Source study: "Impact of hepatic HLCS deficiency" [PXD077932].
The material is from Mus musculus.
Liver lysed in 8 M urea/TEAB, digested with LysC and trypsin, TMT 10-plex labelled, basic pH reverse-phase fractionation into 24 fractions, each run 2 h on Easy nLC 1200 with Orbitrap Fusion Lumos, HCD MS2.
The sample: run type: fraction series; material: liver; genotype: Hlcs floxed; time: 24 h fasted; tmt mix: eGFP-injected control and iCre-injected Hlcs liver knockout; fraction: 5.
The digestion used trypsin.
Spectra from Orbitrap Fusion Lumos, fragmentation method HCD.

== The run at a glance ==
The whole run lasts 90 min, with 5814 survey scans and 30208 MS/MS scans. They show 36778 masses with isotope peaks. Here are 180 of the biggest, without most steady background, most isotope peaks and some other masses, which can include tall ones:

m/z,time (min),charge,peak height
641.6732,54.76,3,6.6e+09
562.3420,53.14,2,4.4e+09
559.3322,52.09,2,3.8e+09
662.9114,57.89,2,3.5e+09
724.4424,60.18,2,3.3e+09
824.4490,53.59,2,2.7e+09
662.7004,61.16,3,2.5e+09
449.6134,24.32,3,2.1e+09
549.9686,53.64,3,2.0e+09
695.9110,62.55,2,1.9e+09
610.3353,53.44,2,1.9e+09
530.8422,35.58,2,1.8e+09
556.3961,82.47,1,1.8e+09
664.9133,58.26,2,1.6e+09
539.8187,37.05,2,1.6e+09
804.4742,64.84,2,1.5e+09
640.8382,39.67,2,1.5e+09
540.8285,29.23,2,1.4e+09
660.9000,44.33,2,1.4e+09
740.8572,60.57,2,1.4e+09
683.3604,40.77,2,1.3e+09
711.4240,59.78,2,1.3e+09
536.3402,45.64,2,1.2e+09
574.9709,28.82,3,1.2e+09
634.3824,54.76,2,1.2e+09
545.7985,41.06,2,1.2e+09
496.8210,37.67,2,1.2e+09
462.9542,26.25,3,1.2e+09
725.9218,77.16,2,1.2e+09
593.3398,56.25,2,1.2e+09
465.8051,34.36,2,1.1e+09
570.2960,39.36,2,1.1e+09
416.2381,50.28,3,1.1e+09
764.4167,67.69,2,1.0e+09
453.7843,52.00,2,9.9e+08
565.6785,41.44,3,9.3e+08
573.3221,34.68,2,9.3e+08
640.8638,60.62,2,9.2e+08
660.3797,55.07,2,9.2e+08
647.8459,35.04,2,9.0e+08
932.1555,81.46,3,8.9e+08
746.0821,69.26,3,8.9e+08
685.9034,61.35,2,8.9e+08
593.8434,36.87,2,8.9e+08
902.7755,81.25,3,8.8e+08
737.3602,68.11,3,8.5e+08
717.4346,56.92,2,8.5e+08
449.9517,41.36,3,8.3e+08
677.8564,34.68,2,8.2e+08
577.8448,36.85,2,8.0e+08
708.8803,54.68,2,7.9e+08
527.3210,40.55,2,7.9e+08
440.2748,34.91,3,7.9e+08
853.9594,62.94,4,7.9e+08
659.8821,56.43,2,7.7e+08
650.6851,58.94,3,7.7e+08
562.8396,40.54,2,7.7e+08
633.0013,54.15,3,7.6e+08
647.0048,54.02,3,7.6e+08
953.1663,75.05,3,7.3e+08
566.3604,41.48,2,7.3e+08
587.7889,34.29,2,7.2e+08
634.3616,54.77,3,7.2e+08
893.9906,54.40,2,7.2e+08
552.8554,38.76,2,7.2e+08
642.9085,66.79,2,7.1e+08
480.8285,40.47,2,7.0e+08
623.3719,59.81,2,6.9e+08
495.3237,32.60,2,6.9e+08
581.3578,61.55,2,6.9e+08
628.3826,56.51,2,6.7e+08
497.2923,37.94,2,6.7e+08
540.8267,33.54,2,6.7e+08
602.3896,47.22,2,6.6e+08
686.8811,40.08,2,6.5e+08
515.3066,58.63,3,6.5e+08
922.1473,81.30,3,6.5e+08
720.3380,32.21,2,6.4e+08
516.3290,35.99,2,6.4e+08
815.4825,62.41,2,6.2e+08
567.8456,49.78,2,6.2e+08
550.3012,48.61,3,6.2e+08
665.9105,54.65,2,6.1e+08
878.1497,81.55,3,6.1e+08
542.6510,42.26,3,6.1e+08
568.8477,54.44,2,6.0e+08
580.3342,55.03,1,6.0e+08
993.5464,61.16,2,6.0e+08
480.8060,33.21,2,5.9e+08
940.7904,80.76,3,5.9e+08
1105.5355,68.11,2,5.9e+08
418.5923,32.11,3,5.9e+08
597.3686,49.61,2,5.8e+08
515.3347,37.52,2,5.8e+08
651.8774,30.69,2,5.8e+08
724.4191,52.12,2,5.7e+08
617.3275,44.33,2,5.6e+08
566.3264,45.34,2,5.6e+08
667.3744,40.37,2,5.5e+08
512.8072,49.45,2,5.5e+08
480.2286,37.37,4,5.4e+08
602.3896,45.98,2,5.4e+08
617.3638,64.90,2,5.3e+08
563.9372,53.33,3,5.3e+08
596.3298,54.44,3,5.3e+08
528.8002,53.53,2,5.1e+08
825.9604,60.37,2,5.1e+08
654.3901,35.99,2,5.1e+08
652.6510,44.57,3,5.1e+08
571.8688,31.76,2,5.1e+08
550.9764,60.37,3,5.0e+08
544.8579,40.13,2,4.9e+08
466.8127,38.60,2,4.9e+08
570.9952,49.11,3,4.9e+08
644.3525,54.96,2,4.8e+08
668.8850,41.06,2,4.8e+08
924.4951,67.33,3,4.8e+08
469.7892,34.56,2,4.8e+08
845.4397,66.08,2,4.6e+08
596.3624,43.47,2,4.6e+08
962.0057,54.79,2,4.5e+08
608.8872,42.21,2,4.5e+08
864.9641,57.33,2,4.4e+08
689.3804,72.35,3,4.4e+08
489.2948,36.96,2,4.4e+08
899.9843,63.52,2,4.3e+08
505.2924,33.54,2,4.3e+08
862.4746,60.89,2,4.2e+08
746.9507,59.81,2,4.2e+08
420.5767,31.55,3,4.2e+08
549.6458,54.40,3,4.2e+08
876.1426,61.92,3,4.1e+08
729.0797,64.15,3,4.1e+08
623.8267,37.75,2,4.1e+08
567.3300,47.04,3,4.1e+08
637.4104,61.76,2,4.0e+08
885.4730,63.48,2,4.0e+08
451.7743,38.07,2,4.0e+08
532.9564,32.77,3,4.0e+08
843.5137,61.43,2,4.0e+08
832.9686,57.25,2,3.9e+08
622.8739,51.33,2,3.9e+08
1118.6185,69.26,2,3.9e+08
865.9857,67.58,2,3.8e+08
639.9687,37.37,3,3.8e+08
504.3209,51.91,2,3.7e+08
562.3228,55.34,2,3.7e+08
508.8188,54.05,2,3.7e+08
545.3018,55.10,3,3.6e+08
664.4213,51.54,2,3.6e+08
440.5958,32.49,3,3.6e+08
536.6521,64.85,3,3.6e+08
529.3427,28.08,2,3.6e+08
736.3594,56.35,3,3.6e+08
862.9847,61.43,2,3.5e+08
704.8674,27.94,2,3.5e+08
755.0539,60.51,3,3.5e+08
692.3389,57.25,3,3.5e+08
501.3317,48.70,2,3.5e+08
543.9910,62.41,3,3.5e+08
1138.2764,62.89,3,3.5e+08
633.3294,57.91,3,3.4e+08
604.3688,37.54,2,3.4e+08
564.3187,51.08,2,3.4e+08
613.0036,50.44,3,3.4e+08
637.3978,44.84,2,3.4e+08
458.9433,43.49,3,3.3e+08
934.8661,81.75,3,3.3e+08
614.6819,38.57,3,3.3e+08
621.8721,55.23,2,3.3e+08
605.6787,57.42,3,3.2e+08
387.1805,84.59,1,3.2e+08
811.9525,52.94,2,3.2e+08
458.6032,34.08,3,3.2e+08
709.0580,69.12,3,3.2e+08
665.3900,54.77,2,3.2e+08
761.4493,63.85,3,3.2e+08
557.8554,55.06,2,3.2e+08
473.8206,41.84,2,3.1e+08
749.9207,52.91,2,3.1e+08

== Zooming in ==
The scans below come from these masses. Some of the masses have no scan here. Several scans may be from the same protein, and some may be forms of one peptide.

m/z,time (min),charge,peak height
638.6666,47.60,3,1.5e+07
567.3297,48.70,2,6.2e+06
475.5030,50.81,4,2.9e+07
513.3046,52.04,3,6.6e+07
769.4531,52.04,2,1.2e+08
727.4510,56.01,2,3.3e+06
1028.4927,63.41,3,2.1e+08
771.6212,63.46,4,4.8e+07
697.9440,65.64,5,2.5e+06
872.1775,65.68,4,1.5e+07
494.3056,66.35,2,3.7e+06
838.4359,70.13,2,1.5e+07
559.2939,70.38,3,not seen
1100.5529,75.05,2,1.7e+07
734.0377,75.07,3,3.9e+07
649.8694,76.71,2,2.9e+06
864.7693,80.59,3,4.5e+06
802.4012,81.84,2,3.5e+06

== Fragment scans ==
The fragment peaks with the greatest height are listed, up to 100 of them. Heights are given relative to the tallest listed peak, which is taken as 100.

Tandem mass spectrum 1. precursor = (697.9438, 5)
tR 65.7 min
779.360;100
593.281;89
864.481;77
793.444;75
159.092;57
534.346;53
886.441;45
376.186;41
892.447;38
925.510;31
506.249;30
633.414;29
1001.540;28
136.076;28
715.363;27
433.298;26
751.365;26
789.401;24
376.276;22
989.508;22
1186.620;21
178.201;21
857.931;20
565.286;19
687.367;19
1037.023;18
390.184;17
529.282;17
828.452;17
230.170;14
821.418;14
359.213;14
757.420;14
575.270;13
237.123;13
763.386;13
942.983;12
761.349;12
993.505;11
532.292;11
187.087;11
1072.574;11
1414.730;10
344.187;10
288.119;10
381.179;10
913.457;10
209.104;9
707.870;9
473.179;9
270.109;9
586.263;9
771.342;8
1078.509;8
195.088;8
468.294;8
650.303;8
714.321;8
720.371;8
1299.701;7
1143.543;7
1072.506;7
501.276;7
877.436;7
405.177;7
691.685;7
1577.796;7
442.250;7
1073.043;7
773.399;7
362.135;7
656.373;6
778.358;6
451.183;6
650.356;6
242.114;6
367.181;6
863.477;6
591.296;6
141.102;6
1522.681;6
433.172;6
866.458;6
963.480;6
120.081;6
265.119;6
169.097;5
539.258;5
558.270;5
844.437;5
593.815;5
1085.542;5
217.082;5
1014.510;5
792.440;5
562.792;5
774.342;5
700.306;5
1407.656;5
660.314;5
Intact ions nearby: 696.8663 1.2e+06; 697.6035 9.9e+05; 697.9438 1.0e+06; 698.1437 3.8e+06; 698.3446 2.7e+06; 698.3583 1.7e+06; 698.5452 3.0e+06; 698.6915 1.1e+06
Fragment ions: 376.276 [y1+], 433.298 [y2+], 534.346 [y3+], 633.414 [y4+], 793.444 [y5+], 864.481 [y6+], 1001.540 [y7+], 501.276 [y7++], 1072.574 [y8+], 1186.620 [y9+], 593.815 [y9++], 1299.701 [y10+], 650.356 [y10++], 1414.730 [y11+], 707.870 [y11++], 1577.796 [y12+], 789.401 [y12++], 857.931 [y13++], 886.441 [y14++], 591.296 [y14+++], 942.983 [y15++], 993.505 [y16++], 1037.023 [y17++], 691.685 [y17+++], 715.363 [y18+++], 359.213 [b1+], 506.249 [b2+], 593.281 [b3+], 779.360 [b4+], 892.447 [b5+], 963.480 [b6+], 1078.509 [b7+], 877.436 [y14-H2O++], 442.250 [b2-CH4SO+], 529.282 [b3-CH4SO+], 575.270 [b3-H2O+], 761.349 [b4-H2O+], 1014.510 [b7-CH4SO+], 565.286 [a3+], 751.365 [a4+], 195.088 [internal GH], 209.104 [internal AH], 217.082 [internal DT], 237.123 [internal TY-CO], 265.119 [internal TY], 270.109 [internal ADT-H2O], 288.119 [internal ADT], 451.183 [internal ADTY], 473.179 [internal GHYD], 136.076 [Y immonium], 159.092 [W immonium], 230.170 [intact tag]
Shortlist: {"(+229.16)-EM(+15.99)SWIADTYASTIGHYDINAHAC(+57.02)VTGK(+229.16)": "99%"}
Source protein: Glutamate dehydrogenase 1, mitochondrial (Glud1, P26443)

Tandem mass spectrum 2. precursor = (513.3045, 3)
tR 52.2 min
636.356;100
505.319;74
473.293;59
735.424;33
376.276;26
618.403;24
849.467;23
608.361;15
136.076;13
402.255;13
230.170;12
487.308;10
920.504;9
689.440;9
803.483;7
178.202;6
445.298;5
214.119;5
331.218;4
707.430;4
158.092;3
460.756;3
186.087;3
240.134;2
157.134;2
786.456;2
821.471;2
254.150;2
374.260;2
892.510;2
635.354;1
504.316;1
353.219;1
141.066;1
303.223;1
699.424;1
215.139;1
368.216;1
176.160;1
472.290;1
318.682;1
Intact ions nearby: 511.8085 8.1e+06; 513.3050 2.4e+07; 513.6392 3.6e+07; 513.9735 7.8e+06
Fragment ions: 376.276 [y1+], 505.319 [y2+], 618.403 [y3+], 689.440 [y4+], 803.483 [y5+], 331.218 [b1+], 402.255 [b2+], 473.293 [b3+], 636.356 [b4+], 735.424 [b5+], 849.467 [b6+], 920.504 [b7+], 487.308 [y2-H2O+], 786.456 [y5-NH3+], 303.223 [a1+], 374.260 [a2+], 445.298 [a3+], 608.361 [a4+], 707.430 [a5+], 821.471 [a6+], 892.510 [a7+], 158.092 [internal NA-CO], 186.087 [internal NA], 214.119 [internal VN], 136.076 [Y immonium], 230.170 [intact tag]
Shortlist: {"(+229.16)-TAAYVNAIEK(+229.16)": "99%"}
Source protein: Glutamate dehydrogenase 1, mitochondrial (Glud1, P26443)

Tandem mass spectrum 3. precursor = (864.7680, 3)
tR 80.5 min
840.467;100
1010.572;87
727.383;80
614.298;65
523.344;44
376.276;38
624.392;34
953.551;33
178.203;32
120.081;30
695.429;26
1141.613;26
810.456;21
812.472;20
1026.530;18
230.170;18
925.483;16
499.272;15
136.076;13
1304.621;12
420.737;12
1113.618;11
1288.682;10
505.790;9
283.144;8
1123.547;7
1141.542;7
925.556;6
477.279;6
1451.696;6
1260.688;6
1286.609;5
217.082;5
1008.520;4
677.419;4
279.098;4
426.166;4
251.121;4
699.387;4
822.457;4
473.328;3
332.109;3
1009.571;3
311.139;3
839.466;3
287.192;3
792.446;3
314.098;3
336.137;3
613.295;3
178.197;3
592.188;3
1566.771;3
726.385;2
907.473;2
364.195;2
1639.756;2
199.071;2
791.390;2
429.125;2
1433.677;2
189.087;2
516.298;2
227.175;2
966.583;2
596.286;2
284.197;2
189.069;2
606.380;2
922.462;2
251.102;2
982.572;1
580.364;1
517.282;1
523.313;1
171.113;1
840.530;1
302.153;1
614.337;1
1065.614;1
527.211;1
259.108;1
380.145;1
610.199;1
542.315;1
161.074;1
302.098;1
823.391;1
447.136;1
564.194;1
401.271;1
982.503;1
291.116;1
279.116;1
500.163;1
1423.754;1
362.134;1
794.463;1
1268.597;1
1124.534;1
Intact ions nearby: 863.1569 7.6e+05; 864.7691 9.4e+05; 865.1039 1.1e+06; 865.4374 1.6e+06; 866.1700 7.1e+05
Fragment ions: 376.276 [y1+], 523.344 [y2+], 624.392 [y3+], 695.429 [y4+], 810.456 [y5+], 925.483 [y6+], 1026.530 [y7+], 1304.621 [y9+], 1451.696 [y10+], 1639.756 [y12+], 287.192 [b1+], 499.272 [b3+], 614.298 [b4+], 727.383 [b5+], 840.467 [b6+], 953.551 [b7+], 1010.572 [b8+], 1141.613 [b9+], 1288.682 [b10+], 1566.771 [b12+], 606.380 [y3-H2O+], 677.419 [y4-H2O+], 792.446 [y5-H2O+], 907.473 [y6-H2O+], 1008.520 [y7-H2O+], 1123.547 [y8-H2O+], 1124.534 [y8-NH3+], 1286.609 [y9-H2O+], 1433.677 [y10-H2O+], 596.286 [b4-H2O+], 822.457 [b6-H2O+], 699.387 [a5+], 812.472 [a6+], 925.556 [a7+], 982.572 [a8+], 1113.618 [a9+], 1260.688 [a10+], 161.074 [internal GM-CO], 171.113 [internal LG], 189.069 [internal GM], 189.087 [internal DT-CO], 199.071 [internal DT-H2O], 217.082 [internal DT], 227.175 [internal LL], 251.102 [internal YD-CO], 251.121 [internal MF-CO], 279.098 [internal YD], 279.116 [internal MF], 283.144 [internal FY-CO], 284.197 [internal LLG], 302.098 [internal DDA], 302.153 [internal LGM], 311.139 [internal FY], 314.098 [internal DTD-H2O], 332.109 [internal DTD], 336.137 [internal GMF], 362.134 [internal YDT-H2O], 380.145 [internal YDT], 426.166 [internal FYD], 447.136 [internal DTDD], 527.211 [internal FYDT], 120.081 [F immonium], 136.076 [Y immonium], 230.170 [intact tag]
Shortlist: {"(+229.16)-GPDDLLLGMFYDTDDATFK(+229.16)": "99%"}
Source protein: CD302 antigen (Cd302, Q9DCG2)

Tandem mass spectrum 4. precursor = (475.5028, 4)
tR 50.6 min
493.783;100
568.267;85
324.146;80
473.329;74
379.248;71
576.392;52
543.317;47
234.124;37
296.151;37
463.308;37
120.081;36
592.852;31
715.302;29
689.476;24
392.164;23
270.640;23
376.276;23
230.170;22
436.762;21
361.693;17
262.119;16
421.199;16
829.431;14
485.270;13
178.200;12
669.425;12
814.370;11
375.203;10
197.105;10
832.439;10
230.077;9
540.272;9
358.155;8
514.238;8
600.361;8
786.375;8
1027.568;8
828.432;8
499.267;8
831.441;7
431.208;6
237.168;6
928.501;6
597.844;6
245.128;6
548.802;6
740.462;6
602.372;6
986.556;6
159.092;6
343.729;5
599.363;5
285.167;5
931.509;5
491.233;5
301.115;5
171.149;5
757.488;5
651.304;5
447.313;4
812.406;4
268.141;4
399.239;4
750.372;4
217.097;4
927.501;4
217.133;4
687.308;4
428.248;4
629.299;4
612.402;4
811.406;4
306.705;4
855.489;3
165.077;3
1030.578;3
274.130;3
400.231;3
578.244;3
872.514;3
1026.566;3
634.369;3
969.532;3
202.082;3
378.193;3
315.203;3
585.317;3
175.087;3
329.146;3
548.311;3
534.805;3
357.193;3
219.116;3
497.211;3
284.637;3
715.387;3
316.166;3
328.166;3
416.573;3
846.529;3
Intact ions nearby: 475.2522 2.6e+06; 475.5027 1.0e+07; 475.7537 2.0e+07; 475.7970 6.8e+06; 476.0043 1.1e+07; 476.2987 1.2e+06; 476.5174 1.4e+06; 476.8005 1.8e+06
Fragment ions: 376.276 [y1+], 473.329 [y2+], 237.168 [y2++], 343.729 [y4++], 757.488 [y5+], 379.248 [y5++], 872.514 [y6+], 436.762 [y6++], 986.556 [y7+], 493.783 [y7++], 543.317 [y8++], 592.852 [y9++], 324.146 [b2+], 421.199 [b3+], 568.267 [b4+], 284.637 [b4++], 715.302 [b5+], 358.155 [b5++], 814.370 [b6+], 612.402 [y3-NH3+], 306.705 [y3-NH3++], 669.425 [y4-NH3+], 740.462 [y5-NH3+], 855.489 [y6-NH3+], 428.248 [y6-NH3++], 969.532 [y7-NH3+], 485.270 [y7-NH3++], 534.805 [y8-NH3++], 651.304 [b5-CH4SO+], 750.372 [b6-CH4SO+], 296.151 [a2+], 540.272 [a4+], 687.308 [a5+], 786.375 [a6+], 202.082 [internal ND-CO], 217.133 [internal PF-CO], 230.077 [internal ND], 245.128 [internal PF], 285.167 [internal AGR], 301.115 [internal NDA], 329.146 [internal VND], 392.164 [internal PFM(+15.99)], 431.208 [internal WPF], 491.233 [internal PFM(+15.99)V], 578.244 [internal WPFM(+15.99)], 120.081 [F immonium], 159.092 [W immonium], 230.170 [intact tag]
Shortlist: {"HWPFM(+15.99)VVNDAGRPK(+229.16)": "99%"}
Source protein: Heat shock cognate 71 kDa protein (Hspa8, P63017)

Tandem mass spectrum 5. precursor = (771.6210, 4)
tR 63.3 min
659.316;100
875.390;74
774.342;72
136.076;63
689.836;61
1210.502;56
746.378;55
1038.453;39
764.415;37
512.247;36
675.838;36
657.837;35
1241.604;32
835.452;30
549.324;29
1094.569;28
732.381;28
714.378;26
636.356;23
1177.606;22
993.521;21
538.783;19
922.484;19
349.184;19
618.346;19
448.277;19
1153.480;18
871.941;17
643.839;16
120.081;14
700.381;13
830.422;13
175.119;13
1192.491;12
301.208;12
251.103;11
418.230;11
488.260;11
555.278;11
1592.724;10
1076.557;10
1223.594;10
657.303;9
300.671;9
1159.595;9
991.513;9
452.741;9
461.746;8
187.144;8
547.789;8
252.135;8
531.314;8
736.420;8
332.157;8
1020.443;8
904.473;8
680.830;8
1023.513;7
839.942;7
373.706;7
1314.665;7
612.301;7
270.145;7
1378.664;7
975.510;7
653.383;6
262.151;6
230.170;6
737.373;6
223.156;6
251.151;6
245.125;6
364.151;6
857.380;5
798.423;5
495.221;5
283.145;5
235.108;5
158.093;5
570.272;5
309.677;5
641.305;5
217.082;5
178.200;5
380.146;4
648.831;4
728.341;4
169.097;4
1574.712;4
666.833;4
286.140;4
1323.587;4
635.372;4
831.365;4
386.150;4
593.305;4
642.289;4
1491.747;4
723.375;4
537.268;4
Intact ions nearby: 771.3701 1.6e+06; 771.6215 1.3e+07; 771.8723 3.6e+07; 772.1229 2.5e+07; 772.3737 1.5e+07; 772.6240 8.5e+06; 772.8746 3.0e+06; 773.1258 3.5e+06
Fragment ions: 175.119 [y1+], 262.151 [y2+], 349.184 [y3+], 512.247 [y4+], 659.316 [y5+], 774.342 [y6+], 875.390 [y7+], 1038.453 [y8+], 1153.480 [y9+], 1210.502 [y10+], 1323.587 [y11+], 1592.724 [y14+], 301.208 [b1+], 448.277 [b2+], 549.324 [b3+], 636.356 [b4+], 764.415 [b5+], 835.452 [b6+], 922.484 [b7+], 993.521 [b8+], 1094.569 [b9+], 1241.604 [b10+], 1378.664 [b11+], 689.836 [b11++], 1491.747 [b12+], 746.378 [b12++], 830.422 [b14++], 1023.513 [b18++], 158.093 [y1-NH3+], 245.125 [y2-NH3+], 332.157 [y3-NH3+], 495.221 [y4-NH3+], 641.305 [y5-H2O+], 642.289 [y5-NH3+], 857.380 [y7-H2O+], 1020.443 [y8-H2O+], 1192.491 [y10-H2O+], 1574.712 [y14-H2O+], 531.314 [b3-H2O+], 618.346 [b4-H2O+], 904.473 [b7-H2O+], 975.510 [b8-H2O+], 1076.557 [b9-H2O+], 1177.606 [b10-CH4SO+], 1223.594 [b10-H2O+], 1314.665 [b11-CH4SO+], 680.830 [b11-H2O++], 737.373 [b12-H2O++], 871.941 [b15-H2O++], 736.420 [a5+], 169.097 [internal PA], 217.082 [internal TD], 223.156 [internal HL-CO], 251.103 [internal YS], 251.151 [internal HL], 252.135 [internal PAT-H2O], 270.145 [internal PAT], 286.140 [internal IGD], 364.151 [internal TDF], 380.146 [internal DYT], 386.150 [internal TM(+15.99)H], 555.278 [internal PATIGD], 120.081 [F immonium], 136.076 [Y immonium], 230.170 [intact tag]
Shortlist: {"(+229.16)-AFTSQASATM(+15.99)HLPATIGDYTDFYSSR": "99%"}
Source protein: Fumarylacetoacetase (Fah, P35505)

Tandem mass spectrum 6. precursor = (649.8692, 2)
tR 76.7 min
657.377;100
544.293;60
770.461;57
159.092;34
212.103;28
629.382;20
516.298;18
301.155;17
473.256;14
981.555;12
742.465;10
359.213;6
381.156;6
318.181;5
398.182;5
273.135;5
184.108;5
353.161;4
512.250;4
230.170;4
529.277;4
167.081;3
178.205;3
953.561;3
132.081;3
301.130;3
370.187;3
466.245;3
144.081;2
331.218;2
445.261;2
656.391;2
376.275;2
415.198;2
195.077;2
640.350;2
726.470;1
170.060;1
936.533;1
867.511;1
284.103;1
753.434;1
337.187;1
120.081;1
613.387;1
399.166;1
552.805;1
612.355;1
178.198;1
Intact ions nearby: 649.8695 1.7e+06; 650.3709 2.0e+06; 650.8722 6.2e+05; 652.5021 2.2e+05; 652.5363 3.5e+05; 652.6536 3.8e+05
Fragment ions: 318.181 [y2+], 529.277 [y4+], 359.213 [b1+], 473.256 [b2+], 544.293 [b3+], 657.377 [b4+], 770.461 [b5+], 867.511 [b6+], 981.555 [b7+], 415.198 [y3-NH3+], 512.250 [y4-NH3+], 640.350 [b4-NH3+], 753.434 [b5-NH3+], 331.218 [a1+], 445.261 [a2+], 516.298 [a3+], 629.382 [a4+], 742.465 [a5+], 953.561 [a7+], 184.108 [internal PN-CO], 212.103 [internal PN], 273.135 [internal NW-CO], 301.130 [internal NW], 398.182 [internal PNW], 159.092 [W immonium], 230.170 [intact tag]
Shortlist: {"(+229.16)-ENALLPNWL": "99%"}
Source protein: Fumarylacetoacetase (Fah, P35505)

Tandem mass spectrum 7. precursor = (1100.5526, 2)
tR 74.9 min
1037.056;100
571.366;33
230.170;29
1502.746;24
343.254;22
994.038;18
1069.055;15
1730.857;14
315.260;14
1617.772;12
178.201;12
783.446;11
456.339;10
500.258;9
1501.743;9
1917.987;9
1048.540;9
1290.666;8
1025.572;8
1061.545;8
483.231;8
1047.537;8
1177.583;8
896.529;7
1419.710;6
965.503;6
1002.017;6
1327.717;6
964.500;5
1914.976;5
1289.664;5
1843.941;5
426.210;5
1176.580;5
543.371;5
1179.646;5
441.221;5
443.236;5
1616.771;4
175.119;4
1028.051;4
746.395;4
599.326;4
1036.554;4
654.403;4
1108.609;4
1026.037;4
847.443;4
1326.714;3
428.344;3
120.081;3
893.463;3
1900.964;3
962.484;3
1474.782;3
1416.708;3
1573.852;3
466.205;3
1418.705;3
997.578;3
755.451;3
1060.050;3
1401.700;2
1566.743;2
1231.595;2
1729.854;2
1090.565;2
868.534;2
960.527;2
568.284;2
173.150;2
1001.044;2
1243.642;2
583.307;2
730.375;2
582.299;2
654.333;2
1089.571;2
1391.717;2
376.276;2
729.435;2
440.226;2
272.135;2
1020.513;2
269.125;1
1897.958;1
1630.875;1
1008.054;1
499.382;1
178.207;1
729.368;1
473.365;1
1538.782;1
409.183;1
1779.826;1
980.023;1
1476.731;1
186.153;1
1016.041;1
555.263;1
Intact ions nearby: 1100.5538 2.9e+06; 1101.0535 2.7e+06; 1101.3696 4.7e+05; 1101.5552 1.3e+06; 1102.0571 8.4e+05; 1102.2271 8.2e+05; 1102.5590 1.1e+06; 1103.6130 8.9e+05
Fragment ions: 175.119 [y1+], 443.236 [y4+], 500.258 [y5+], 599.326 [y6+], 746.395 [y7+], 893.463 [y8+], 964.500 [y9+], 343.254 [b1+], 456.339 [b2+], 571.366 [b3+], 847.443 [b5+], 960.527 [b6+], 1089.571 [b7+], 272.135 [y2-NH3+], 426.210 [y4-NH3+], 483.231 [y5-NH3+], 582.299 [y6-NH3+], 729.368 [y7-NH3+], 1047.537 [y10-CH4SO+], 1176.580 [y11-CH4SO+], 1289.664 [y12-CH4SO+], 1418.705 [y13-CH4SO+], 654.403 [b4-CH4SO+], 783.446 [b5-CH4SO+], 896.529 [b6-CH4SO+], 1025.572 [b7-CH4SO+], 1243.642 [b9-CH4SO+], 315.260 [a1+], 428.344 [a2+], 543.371 [a3+], 269.125 [internal PGN], 120.081 [F immonium], 230.170 [intact tag], 965.503 [y9+ iso1], 1048.540 [y10-CH4SO+ iso1], 1090.565 [b7+ iso1]
Shortlist: {"(+229.16)-LLDM(+15.99)ELEM(+15.99)AFFVGPGNR": "99%"}
Source protein: Fumarylacetoacetase (Fah, P35505)

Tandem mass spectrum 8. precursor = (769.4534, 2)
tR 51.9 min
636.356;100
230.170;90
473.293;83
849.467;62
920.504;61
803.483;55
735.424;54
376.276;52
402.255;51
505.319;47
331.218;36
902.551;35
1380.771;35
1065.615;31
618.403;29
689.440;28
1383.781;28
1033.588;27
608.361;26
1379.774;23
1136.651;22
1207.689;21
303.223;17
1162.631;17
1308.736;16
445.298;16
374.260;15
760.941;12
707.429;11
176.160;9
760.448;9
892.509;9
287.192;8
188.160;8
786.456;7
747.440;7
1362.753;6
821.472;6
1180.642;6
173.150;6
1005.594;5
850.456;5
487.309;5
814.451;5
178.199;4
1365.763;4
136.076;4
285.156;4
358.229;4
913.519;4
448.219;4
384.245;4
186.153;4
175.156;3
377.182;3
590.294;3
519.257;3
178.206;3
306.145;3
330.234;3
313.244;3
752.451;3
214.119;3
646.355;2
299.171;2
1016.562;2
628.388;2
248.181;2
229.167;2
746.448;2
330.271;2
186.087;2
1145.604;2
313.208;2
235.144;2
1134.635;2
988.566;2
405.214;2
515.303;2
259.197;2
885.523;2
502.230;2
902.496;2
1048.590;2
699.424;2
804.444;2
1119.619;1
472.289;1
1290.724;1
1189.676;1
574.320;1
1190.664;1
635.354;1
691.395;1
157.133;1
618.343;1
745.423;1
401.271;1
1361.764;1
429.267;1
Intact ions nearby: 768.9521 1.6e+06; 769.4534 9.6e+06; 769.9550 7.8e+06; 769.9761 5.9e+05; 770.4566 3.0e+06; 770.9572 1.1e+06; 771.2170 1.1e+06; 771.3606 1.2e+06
The same neutral mass as scan 2, in a different charge state and at about the same time. The peaks in common include scan 2's b5+, b6+, b7+, y1+, y2+, y3+, y4+ and y5+.
Fragment ions: 376.276 [y1+], 505.319 [y2+], 618.403 [y3+], 689.440 [y4+], 803.483 [y5+], 902.551 [y6+], 1065.615 [y7+], 1136.651 [y8+], 1207.689 [y9+], 331.218 [b1+], 402.255 [b2+], 473.293 [b3+], 636.356 [b4+], 735.424 [b5+], 849.467 [b6+], 920.504 [b7+], 1033.588 [b8+], 1162.631 [b9+], 487.309 [y2-H2O+], 786.456 [y5-NH3+], 885.523 [y6-NH3+], 1048.590 [y7-NH3+], 1119.619 [y8-NH3+], 1189.676 [y9-H2O+], 1190.664 [y9-NH3+], 384.245 [b2-H2O+], 618.343 [b4-H2O+], 902.496 [b7-H2O+], 1016.562 [b8-NH3+], 1145.604 [b9-NH3+], 303.223 [a1+], 374.260 [a2+], 445.298 [a3+], 608.361 [a4+], 707.429 [a5+], 821.472 [a6+], 892.509 [a7+], 1005.594 [a8+], 1134.635 [a9+], 760.448 [parent-H2O++], 760.941 [parent-NH3++], 186.087 [internal NA], 214.119 [internal VN], 285.156 [internal VNA], 299.171 [internal NAI], 306.145 [internal AAY], 377.182 [internal YVN], 405.214 [internal AAYV], 448.219 [internal AYVN], 136.076 [Y immonium], 230.170 [intact tag]
Shortlist: {"(+229.16)-TAAYVNAIEK(+229.16)": "99%"}
Source protein: Glutamate dehydrogenase 1, mitochondrial (Glud1, P26443)

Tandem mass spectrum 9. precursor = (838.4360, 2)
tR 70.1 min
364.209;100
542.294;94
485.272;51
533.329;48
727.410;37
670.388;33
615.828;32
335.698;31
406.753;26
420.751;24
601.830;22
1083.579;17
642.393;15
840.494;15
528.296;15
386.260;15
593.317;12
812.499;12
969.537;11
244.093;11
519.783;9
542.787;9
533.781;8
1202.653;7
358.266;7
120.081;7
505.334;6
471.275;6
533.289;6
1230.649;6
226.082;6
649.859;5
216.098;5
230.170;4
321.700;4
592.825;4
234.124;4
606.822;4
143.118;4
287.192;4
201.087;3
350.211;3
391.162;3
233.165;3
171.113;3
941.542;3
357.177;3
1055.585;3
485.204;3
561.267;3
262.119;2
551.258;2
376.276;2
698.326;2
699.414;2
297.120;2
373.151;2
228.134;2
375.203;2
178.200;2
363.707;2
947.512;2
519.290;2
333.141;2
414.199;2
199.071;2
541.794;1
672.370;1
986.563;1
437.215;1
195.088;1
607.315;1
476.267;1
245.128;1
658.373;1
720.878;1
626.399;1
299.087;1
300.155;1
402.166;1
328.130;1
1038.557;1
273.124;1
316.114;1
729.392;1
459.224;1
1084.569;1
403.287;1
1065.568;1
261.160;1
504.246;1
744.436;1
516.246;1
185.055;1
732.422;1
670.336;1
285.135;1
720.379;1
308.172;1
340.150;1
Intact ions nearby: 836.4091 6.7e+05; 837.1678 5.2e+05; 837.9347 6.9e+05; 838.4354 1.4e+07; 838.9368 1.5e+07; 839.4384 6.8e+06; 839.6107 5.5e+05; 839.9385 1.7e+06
Fragment ions: 333.141 [y3+], 287.192 [b1+], 386.260 [b2+], 533.329 [b3+], 670.388 [b4+], 727.410 [b5+], 840.494 [b6+], 420.751 [b6++], 969.537 [b7+], 485.272 [b7++], 1083.579 [b8+], 542.294 [b8++], 1230.649 [b9+], 615.828 [b9++], 672.370 [b10++], 729.392 [b11++], 201.087 [y2-H2O+], 316.114 [y3-NH3+], 476.267 [b7-H2O++], 1065.568 [b8-H2O+], 533.289 [b8-H2O++], 533.781 [b8-NH3++], 606.822 [b9-H2O++], 607.315 [b9-NH3++], 720.379 [b11-H2O++], 720.878 [b11-NH3++], 358.266 [a2+], 505.334 [a3+], 642.393 [a4+], 699.414 [a5+], 812.499 [a6+], 941.542 [a7+], 1055.585 [a8+], 1202.653 [a9+], 143.118 [internal GI-CO], 171.113 [internal GI], 195.088 [internal HG], 216.098 [internal EN-CO], 226.082 [internal EN-H2O], 228.134 [internal IN], 233.165 [internal FI-CO], 234.124 [internal NF-CO], 244.093 [internal EN], 261.160 [internal FI], 262.119 [internal NF], 285.135 [internal FH], 300.155 [internal GIE], 308.172 [internal HGI], 357.177 [internal IEN], 373.151 [internal ENF-H2O], 375.203 [internal NFI], 391.162 [internal ENF], 414.199 [internal GIEN], 437.215 [internal HGIE], 504.246 [internal IENF], 120.081 [F immonium], 230.170 [intact tag]
Shortlist: {"(+229.16)-GVFHGIENFINEA": "99%"}
Source protein: Glutamate dehydrogenase 1, mitochondrial (Glud1, P26443)

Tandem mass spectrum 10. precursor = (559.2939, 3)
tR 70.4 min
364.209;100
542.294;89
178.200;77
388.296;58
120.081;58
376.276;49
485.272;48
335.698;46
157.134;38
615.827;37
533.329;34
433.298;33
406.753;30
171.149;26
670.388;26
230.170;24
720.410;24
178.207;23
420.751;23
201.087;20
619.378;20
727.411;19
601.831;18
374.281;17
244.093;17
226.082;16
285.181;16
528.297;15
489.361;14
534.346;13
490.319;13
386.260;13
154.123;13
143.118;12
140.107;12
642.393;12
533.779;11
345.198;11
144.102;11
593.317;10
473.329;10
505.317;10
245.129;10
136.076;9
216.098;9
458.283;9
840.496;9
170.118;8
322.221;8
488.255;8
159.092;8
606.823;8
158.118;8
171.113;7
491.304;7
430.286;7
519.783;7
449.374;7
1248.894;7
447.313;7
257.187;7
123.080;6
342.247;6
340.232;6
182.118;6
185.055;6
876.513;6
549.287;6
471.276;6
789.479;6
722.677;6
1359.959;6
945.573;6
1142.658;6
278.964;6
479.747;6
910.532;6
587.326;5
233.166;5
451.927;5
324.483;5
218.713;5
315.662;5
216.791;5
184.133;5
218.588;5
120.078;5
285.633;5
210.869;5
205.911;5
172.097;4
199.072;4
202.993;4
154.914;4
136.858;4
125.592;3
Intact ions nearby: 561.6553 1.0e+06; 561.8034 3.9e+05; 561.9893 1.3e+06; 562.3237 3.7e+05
The same neutral mass as scan 9, in a different charge state and at about the same time. Recurring here: scan 9's b3+, b4+, b5+, b6+, b6++, b7++, b8++ and b9++.
Fragment ions: 386.260 [b2+], 533.329 [b3+], 670.388 [b4+], 335.698 [b4++], 727.411 [b5+], 364.209 [b5++], 840.496 [b6+], 420.751 [b6++], 485.272 [b7++], 542.294 [b8++], 615.827 [b9++], 201.087 [y2-H2O+], 533.779 [b8-NH3++], 606.823 [b9-H2O++], 642.393 [a4+], 120.081 [F immonium], 230.170 [intact tag]
Shortlist: {"(+229.16)-GVFHGIENFINEA": "99%"}
Source protein: Glutamate dehydrogenase 1, mitochondrial (Glud1, P26443)

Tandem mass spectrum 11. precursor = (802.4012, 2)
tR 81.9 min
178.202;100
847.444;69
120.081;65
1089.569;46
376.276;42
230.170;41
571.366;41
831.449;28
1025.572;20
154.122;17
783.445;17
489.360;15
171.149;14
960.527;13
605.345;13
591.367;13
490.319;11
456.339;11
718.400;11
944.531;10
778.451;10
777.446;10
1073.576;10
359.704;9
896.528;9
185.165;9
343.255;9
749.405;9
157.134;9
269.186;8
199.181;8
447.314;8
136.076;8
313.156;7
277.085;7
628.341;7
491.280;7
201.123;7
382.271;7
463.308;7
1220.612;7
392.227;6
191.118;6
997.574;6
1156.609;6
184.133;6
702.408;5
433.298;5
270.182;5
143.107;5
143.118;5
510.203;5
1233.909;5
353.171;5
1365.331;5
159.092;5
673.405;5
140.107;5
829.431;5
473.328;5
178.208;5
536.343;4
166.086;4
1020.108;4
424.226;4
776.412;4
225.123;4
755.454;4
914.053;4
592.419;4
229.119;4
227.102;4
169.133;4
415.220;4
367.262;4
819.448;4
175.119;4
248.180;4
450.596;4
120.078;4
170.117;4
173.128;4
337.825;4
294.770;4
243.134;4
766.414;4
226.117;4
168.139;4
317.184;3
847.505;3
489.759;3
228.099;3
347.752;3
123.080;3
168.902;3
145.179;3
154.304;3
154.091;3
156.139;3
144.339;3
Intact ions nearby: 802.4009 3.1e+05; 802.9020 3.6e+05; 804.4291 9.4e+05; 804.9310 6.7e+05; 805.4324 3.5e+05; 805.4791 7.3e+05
Relative to scan 7, this peptide measures about 596.30 Da lighter. Shared peaks include scan 7's b1+, b2+, b3+, b5+, b6+ and b7+.
Fragment ions: 166.086 [y1+], 313.156 [y2+], 343.255 [b1+], 456.339 [b2+], 571.366 [b3+], 718.400 [b4+], 847.444 [b5+], 960.527 [b6+], 1089.569 [b7+], 1220.612 [b8+], 783.445 [b5-CH4SO+], 829.431 [b5-H2O+], 896.528 [b6-CH4SO+], 1025.572 [b7-CH4SO+], 1156.609 [b8-CH4SO+], 819.448 [a5+], 120.081 [F immonium], 230.170 [intact tag]
Shortlist: {"(+229.16)-LLDM(+15.99)ELEMAFF": "99%"}
Source protein: Fumarylacetoacetase (Fah, P35505)

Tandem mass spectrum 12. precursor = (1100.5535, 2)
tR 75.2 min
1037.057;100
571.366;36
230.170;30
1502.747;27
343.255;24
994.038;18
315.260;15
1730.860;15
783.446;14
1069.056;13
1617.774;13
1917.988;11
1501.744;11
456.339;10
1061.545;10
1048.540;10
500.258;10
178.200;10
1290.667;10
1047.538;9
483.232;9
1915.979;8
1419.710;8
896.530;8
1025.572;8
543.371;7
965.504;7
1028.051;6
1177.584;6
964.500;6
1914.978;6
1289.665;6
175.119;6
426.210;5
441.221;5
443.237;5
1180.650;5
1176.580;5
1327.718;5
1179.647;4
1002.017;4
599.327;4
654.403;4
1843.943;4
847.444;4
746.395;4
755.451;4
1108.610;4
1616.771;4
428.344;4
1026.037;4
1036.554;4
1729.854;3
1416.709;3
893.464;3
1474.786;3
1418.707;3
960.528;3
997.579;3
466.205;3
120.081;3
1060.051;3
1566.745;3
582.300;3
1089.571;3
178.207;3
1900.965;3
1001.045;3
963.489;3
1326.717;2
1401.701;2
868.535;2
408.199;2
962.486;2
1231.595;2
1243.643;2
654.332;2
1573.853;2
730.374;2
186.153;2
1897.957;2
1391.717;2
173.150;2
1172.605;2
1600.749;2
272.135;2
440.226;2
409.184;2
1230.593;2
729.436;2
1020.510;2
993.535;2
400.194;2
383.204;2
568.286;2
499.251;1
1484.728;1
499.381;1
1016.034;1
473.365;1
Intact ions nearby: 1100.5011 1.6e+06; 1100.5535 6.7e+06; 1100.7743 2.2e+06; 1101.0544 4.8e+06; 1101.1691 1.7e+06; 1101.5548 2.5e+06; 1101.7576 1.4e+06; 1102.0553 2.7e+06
Same precursor as scan 7 and at about the same time. The peaks in common include scan 7's b7+, y1+, y4+, y5+, y6+, y7+, y8+ and y9+.
Fragment ions: 175.119 [y1+], 443.237 [y4+], 500.258 [y5+], 599.327 [y6+], 746.395 [y7+], 893.464 [y8+], 964.500 [y9+], 343.255 [b1+], 456.339 [b2+], 571.366 [b3+], 847.444 [b5+], 960.528 [b6+], 1089.571 [b7+], 272.135 [y2-NH3+], 426.210 [y4-NH3+], 483.232 [y5-NH3+], 582.300 [y6-NH3+], 1047.538 [y10-CH4SO+], 1176.580 [y11-CH4SO+], 1289.665 [y12-CH4SO+], 1418.707 [y13-CH4SO+], 654.403 [b4-CH4SO+], 783.446 [b5-CH4SO+], 896.530 [b6-CH4SO+], 1025.572 [b7-CH4SO+], 1172.605 [b8-CH4SO+], 1243.643 [b9-CH4SO+], 315.260 [a1+], 428.344 [a2+], 543.371 [a3+], 120.081 [F immonium], 230.170 [intact tag], 965.504 [y9+ iso1], 1048.540 [y10-CH4SO+ iso1], 1177.584 [y11-CH4SO+ iso1]
Shortlist: {"(+229.16)-LLDM(+15.99)ELEM(+15.99)AFFVGPGNR": "99%"}
Source protein: Fumarylacetoacetase (Fah, P35505)

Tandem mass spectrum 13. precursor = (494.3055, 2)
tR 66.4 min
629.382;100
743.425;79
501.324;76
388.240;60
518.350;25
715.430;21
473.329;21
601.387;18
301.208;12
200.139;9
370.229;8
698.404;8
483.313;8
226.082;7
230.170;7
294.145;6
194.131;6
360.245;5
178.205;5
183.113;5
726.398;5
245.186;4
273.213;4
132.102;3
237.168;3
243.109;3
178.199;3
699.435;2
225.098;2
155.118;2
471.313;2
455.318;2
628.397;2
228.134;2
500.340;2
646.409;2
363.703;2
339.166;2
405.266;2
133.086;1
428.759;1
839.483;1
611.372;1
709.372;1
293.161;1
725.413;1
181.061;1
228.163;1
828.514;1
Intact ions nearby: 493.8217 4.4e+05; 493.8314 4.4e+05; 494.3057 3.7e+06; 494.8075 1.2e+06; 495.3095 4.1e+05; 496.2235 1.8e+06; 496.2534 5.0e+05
Fragment ions: 132.102 [y1+], 245.186 [y2+], 301.208 [b1+], 388.240 [b2+], 501.324 [b3+], 629.382 [b4+], 743.425 [b5+], 370.229 [b2-H2O+], 483.313 [b3-H2O+], 611.372 [b4-H2O+], 725.413 [b5-H2O+], 726.398 [b5-NH3+], 839.483 [b6-NH3+], 273.213 [a1+], 360.245 [a2+], 473.329 [a3+], 601.387 [a4+], 715.430 [a5+], 200.139 [internal NL-CO], 228.134 [internal NL], 243.109 [internal QN], 230.170 [intact tag]
Shortlist: {"(+229.16)-ASLQNLL": "99%"}
Source protein: Fumarylacetoacetase (Fah, P35505)

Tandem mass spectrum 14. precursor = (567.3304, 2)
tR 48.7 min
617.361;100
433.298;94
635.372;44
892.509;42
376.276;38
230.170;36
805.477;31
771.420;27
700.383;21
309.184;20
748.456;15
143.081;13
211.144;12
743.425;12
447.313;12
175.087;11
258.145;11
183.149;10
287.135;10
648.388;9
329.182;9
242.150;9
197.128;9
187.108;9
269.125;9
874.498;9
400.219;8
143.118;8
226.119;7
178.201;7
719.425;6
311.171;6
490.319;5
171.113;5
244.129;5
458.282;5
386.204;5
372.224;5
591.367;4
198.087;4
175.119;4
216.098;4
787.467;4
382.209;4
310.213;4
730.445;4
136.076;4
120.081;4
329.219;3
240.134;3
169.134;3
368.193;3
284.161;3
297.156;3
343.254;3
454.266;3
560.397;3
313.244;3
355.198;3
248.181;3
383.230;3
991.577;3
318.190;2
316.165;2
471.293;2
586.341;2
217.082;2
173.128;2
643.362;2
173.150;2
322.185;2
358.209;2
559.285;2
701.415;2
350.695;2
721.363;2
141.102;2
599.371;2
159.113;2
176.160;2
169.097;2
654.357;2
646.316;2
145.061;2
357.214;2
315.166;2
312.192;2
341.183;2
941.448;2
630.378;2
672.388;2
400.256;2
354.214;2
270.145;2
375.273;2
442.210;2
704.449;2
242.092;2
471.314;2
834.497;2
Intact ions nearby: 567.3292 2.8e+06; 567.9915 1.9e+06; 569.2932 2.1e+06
Fragment ions: -
Shortlist: unassigned

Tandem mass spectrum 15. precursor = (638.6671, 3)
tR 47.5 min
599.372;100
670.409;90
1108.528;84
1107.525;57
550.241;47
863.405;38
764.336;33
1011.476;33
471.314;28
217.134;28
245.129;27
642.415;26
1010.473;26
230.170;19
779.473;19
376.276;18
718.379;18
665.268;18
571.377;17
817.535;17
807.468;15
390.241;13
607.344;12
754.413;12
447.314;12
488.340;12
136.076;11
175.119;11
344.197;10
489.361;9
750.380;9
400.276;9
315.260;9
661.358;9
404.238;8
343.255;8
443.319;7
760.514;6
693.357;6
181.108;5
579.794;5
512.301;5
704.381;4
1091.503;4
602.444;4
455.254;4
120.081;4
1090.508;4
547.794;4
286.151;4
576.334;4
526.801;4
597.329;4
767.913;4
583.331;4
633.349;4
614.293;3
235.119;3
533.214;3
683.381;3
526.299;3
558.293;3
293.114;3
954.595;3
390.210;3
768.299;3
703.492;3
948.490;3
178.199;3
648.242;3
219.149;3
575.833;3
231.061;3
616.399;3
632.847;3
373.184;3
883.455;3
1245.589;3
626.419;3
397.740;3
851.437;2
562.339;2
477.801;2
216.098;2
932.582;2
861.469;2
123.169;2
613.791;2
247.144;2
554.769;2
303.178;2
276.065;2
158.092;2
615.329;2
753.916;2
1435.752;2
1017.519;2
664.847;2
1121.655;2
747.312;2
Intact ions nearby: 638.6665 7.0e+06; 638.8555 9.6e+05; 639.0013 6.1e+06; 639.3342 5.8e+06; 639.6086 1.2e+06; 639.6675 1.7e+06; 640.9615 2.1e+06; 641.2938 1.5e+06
Fragment ions: 175.119 [y1+], 303.178 [y2+], 390.210 [y3+], 550.241 [y4+], 665.268 [y5+], 764.336 [y6+], 863.405 [y7+], 1010.473 [y8+], 1107.525 [y9+], 343.255 [b1+], 400.276 [b2+], 471.314 [b3+], 599.372 [b4+], 670.409 [b5+], 807.468 [b6+], 404.238 [b6++], 526.299 [b8++], 575.833 [b9++], 158.092 [y1-NH3+], 286.151 [y2-NH3+], 373.184 [y3-NH3+], 533.214 [y4-NH3+], 648.242 [y5-NH3+], 747.312 [y6-NH3+], 1090.508 [y9-NH3+], 613.791 [y10-H2O++], 315.260 [a1+], 443.319 [a3+], 571.377 [a4+], 642.415 [a5+], 779.473 [a6+], 216.098 [internal SQ], 217.134 [internal PF-CO], 219.149 [internal FV-CO], 235.119 [internal HP], 245.129 [internal PF], 247.144 [internal FV], 276.065 [internal DC(+57.02)], 344.197 [internal PFV], 558.293 [internal PFVVD], 120.081 [F immonium], 230.170 [intact tag], 526.801 [b8++ iso1], 576.334 [b9++ iso1], 1011.476 [y8+ iso1], 1091.503 [y9-NH3+ iso1]
Shortlist: {"(+229.16)-LGAQAHPFVVDC(+57.02)SQR": "99%"}
Source protein: Estradiol 17-beta-dehydrogenase 11 (Hsd17b11, Q9EQ06)
Probable second peptide in the scan: (+229.16)-IM(+15.99)RPDDANVAGNVHGGTILK(+229.16) [z=4] - 376.276 [y1+], 489.361 [y2+], 602.444 [y3+], 703.492 [y4+], 760.514 [y5+], 817.535 [y6+], 954.595 [y7+]

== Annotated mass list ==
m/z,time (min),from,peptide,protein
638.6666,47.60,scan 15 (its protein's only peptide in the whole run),(+229.16)-LGAQAHPFVVDC(+57.02)SQR,Hsd17b11 (rests on one peptide)
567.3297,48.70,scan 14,unlabelled,-
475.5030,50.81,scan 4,HWPFM(+15.99)VVNDAGRPK(+229.16),Hspa8
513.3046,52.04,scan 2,(+229.16)-TAAYVNAIEK(+229.16),Glud1
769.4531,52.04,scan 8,(+229.16)-TAAYVNAIEK(+229.16),Glud1
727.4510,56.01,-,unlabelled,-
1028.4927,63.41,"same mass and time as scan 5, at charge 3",(+229.16)-AFTSQASATM(+15.99)HLPATIGDYTDFYSSR,Fah
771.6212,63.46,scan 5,(+229.16)-AFTSQASATM(+15.99)HLPATIGDYTDFYSSR,Fah
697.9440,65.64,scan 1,(+229.16)-EM(+15.99)SWIADTYASTIGHYDINAHAC(+57.02)VTGK(+229.16),Glud1
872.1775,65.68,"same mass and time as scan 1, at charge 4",(+229.16)-EM(+15.99)SWIADTYASTIGHYDINAHAC(+57.02)VTGK(+229.16),Glud1
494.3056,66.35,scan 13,(+229.16)-ASLQNLL,Fah
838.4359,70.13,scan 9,(+229.16)-GVFHGIENFINEA,Glud1
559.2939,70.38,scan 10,(+229.16)-GVFHGIENFINEA,Glud1
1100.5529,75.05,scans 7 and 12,(+229.16)-LLDM(+15.99)ELEM(+15.99)AFFVGPGNR,Fah
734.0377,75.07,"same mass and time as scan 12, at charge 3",(+229.16)-LLDM(+15.99)ELEM(+15.99)AFFVGPGNR,Fah
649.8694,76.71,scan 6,(+229.16)-ENALLPNWL,Fah
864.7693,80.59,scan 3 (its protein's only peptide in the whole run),(+229.16)-GPDDLLLGMFYDTDDATFK(+229.16),Cd302 (rests on one peptide)
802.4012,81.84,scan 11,(+229.16)-LLDM(+15.99)ELEMAFF,Fah

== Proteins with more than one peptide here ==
- Scans 1, 2, 8, 9 and 10: 3 peptides of Glutamate dehydrogenase 1, mitochondrial (Glud1, P26443). These scans cover residues 232-258, 275-287 and 536-545 of its 558 residues.
- Scans 5, 6, 7, 11, 12 and 13: 5 peptides of Fumarylacetoacetase (Fah, P35505). These scans cover residues 83-89, 106-131, 145-153 and 195-211 of its 419 residues.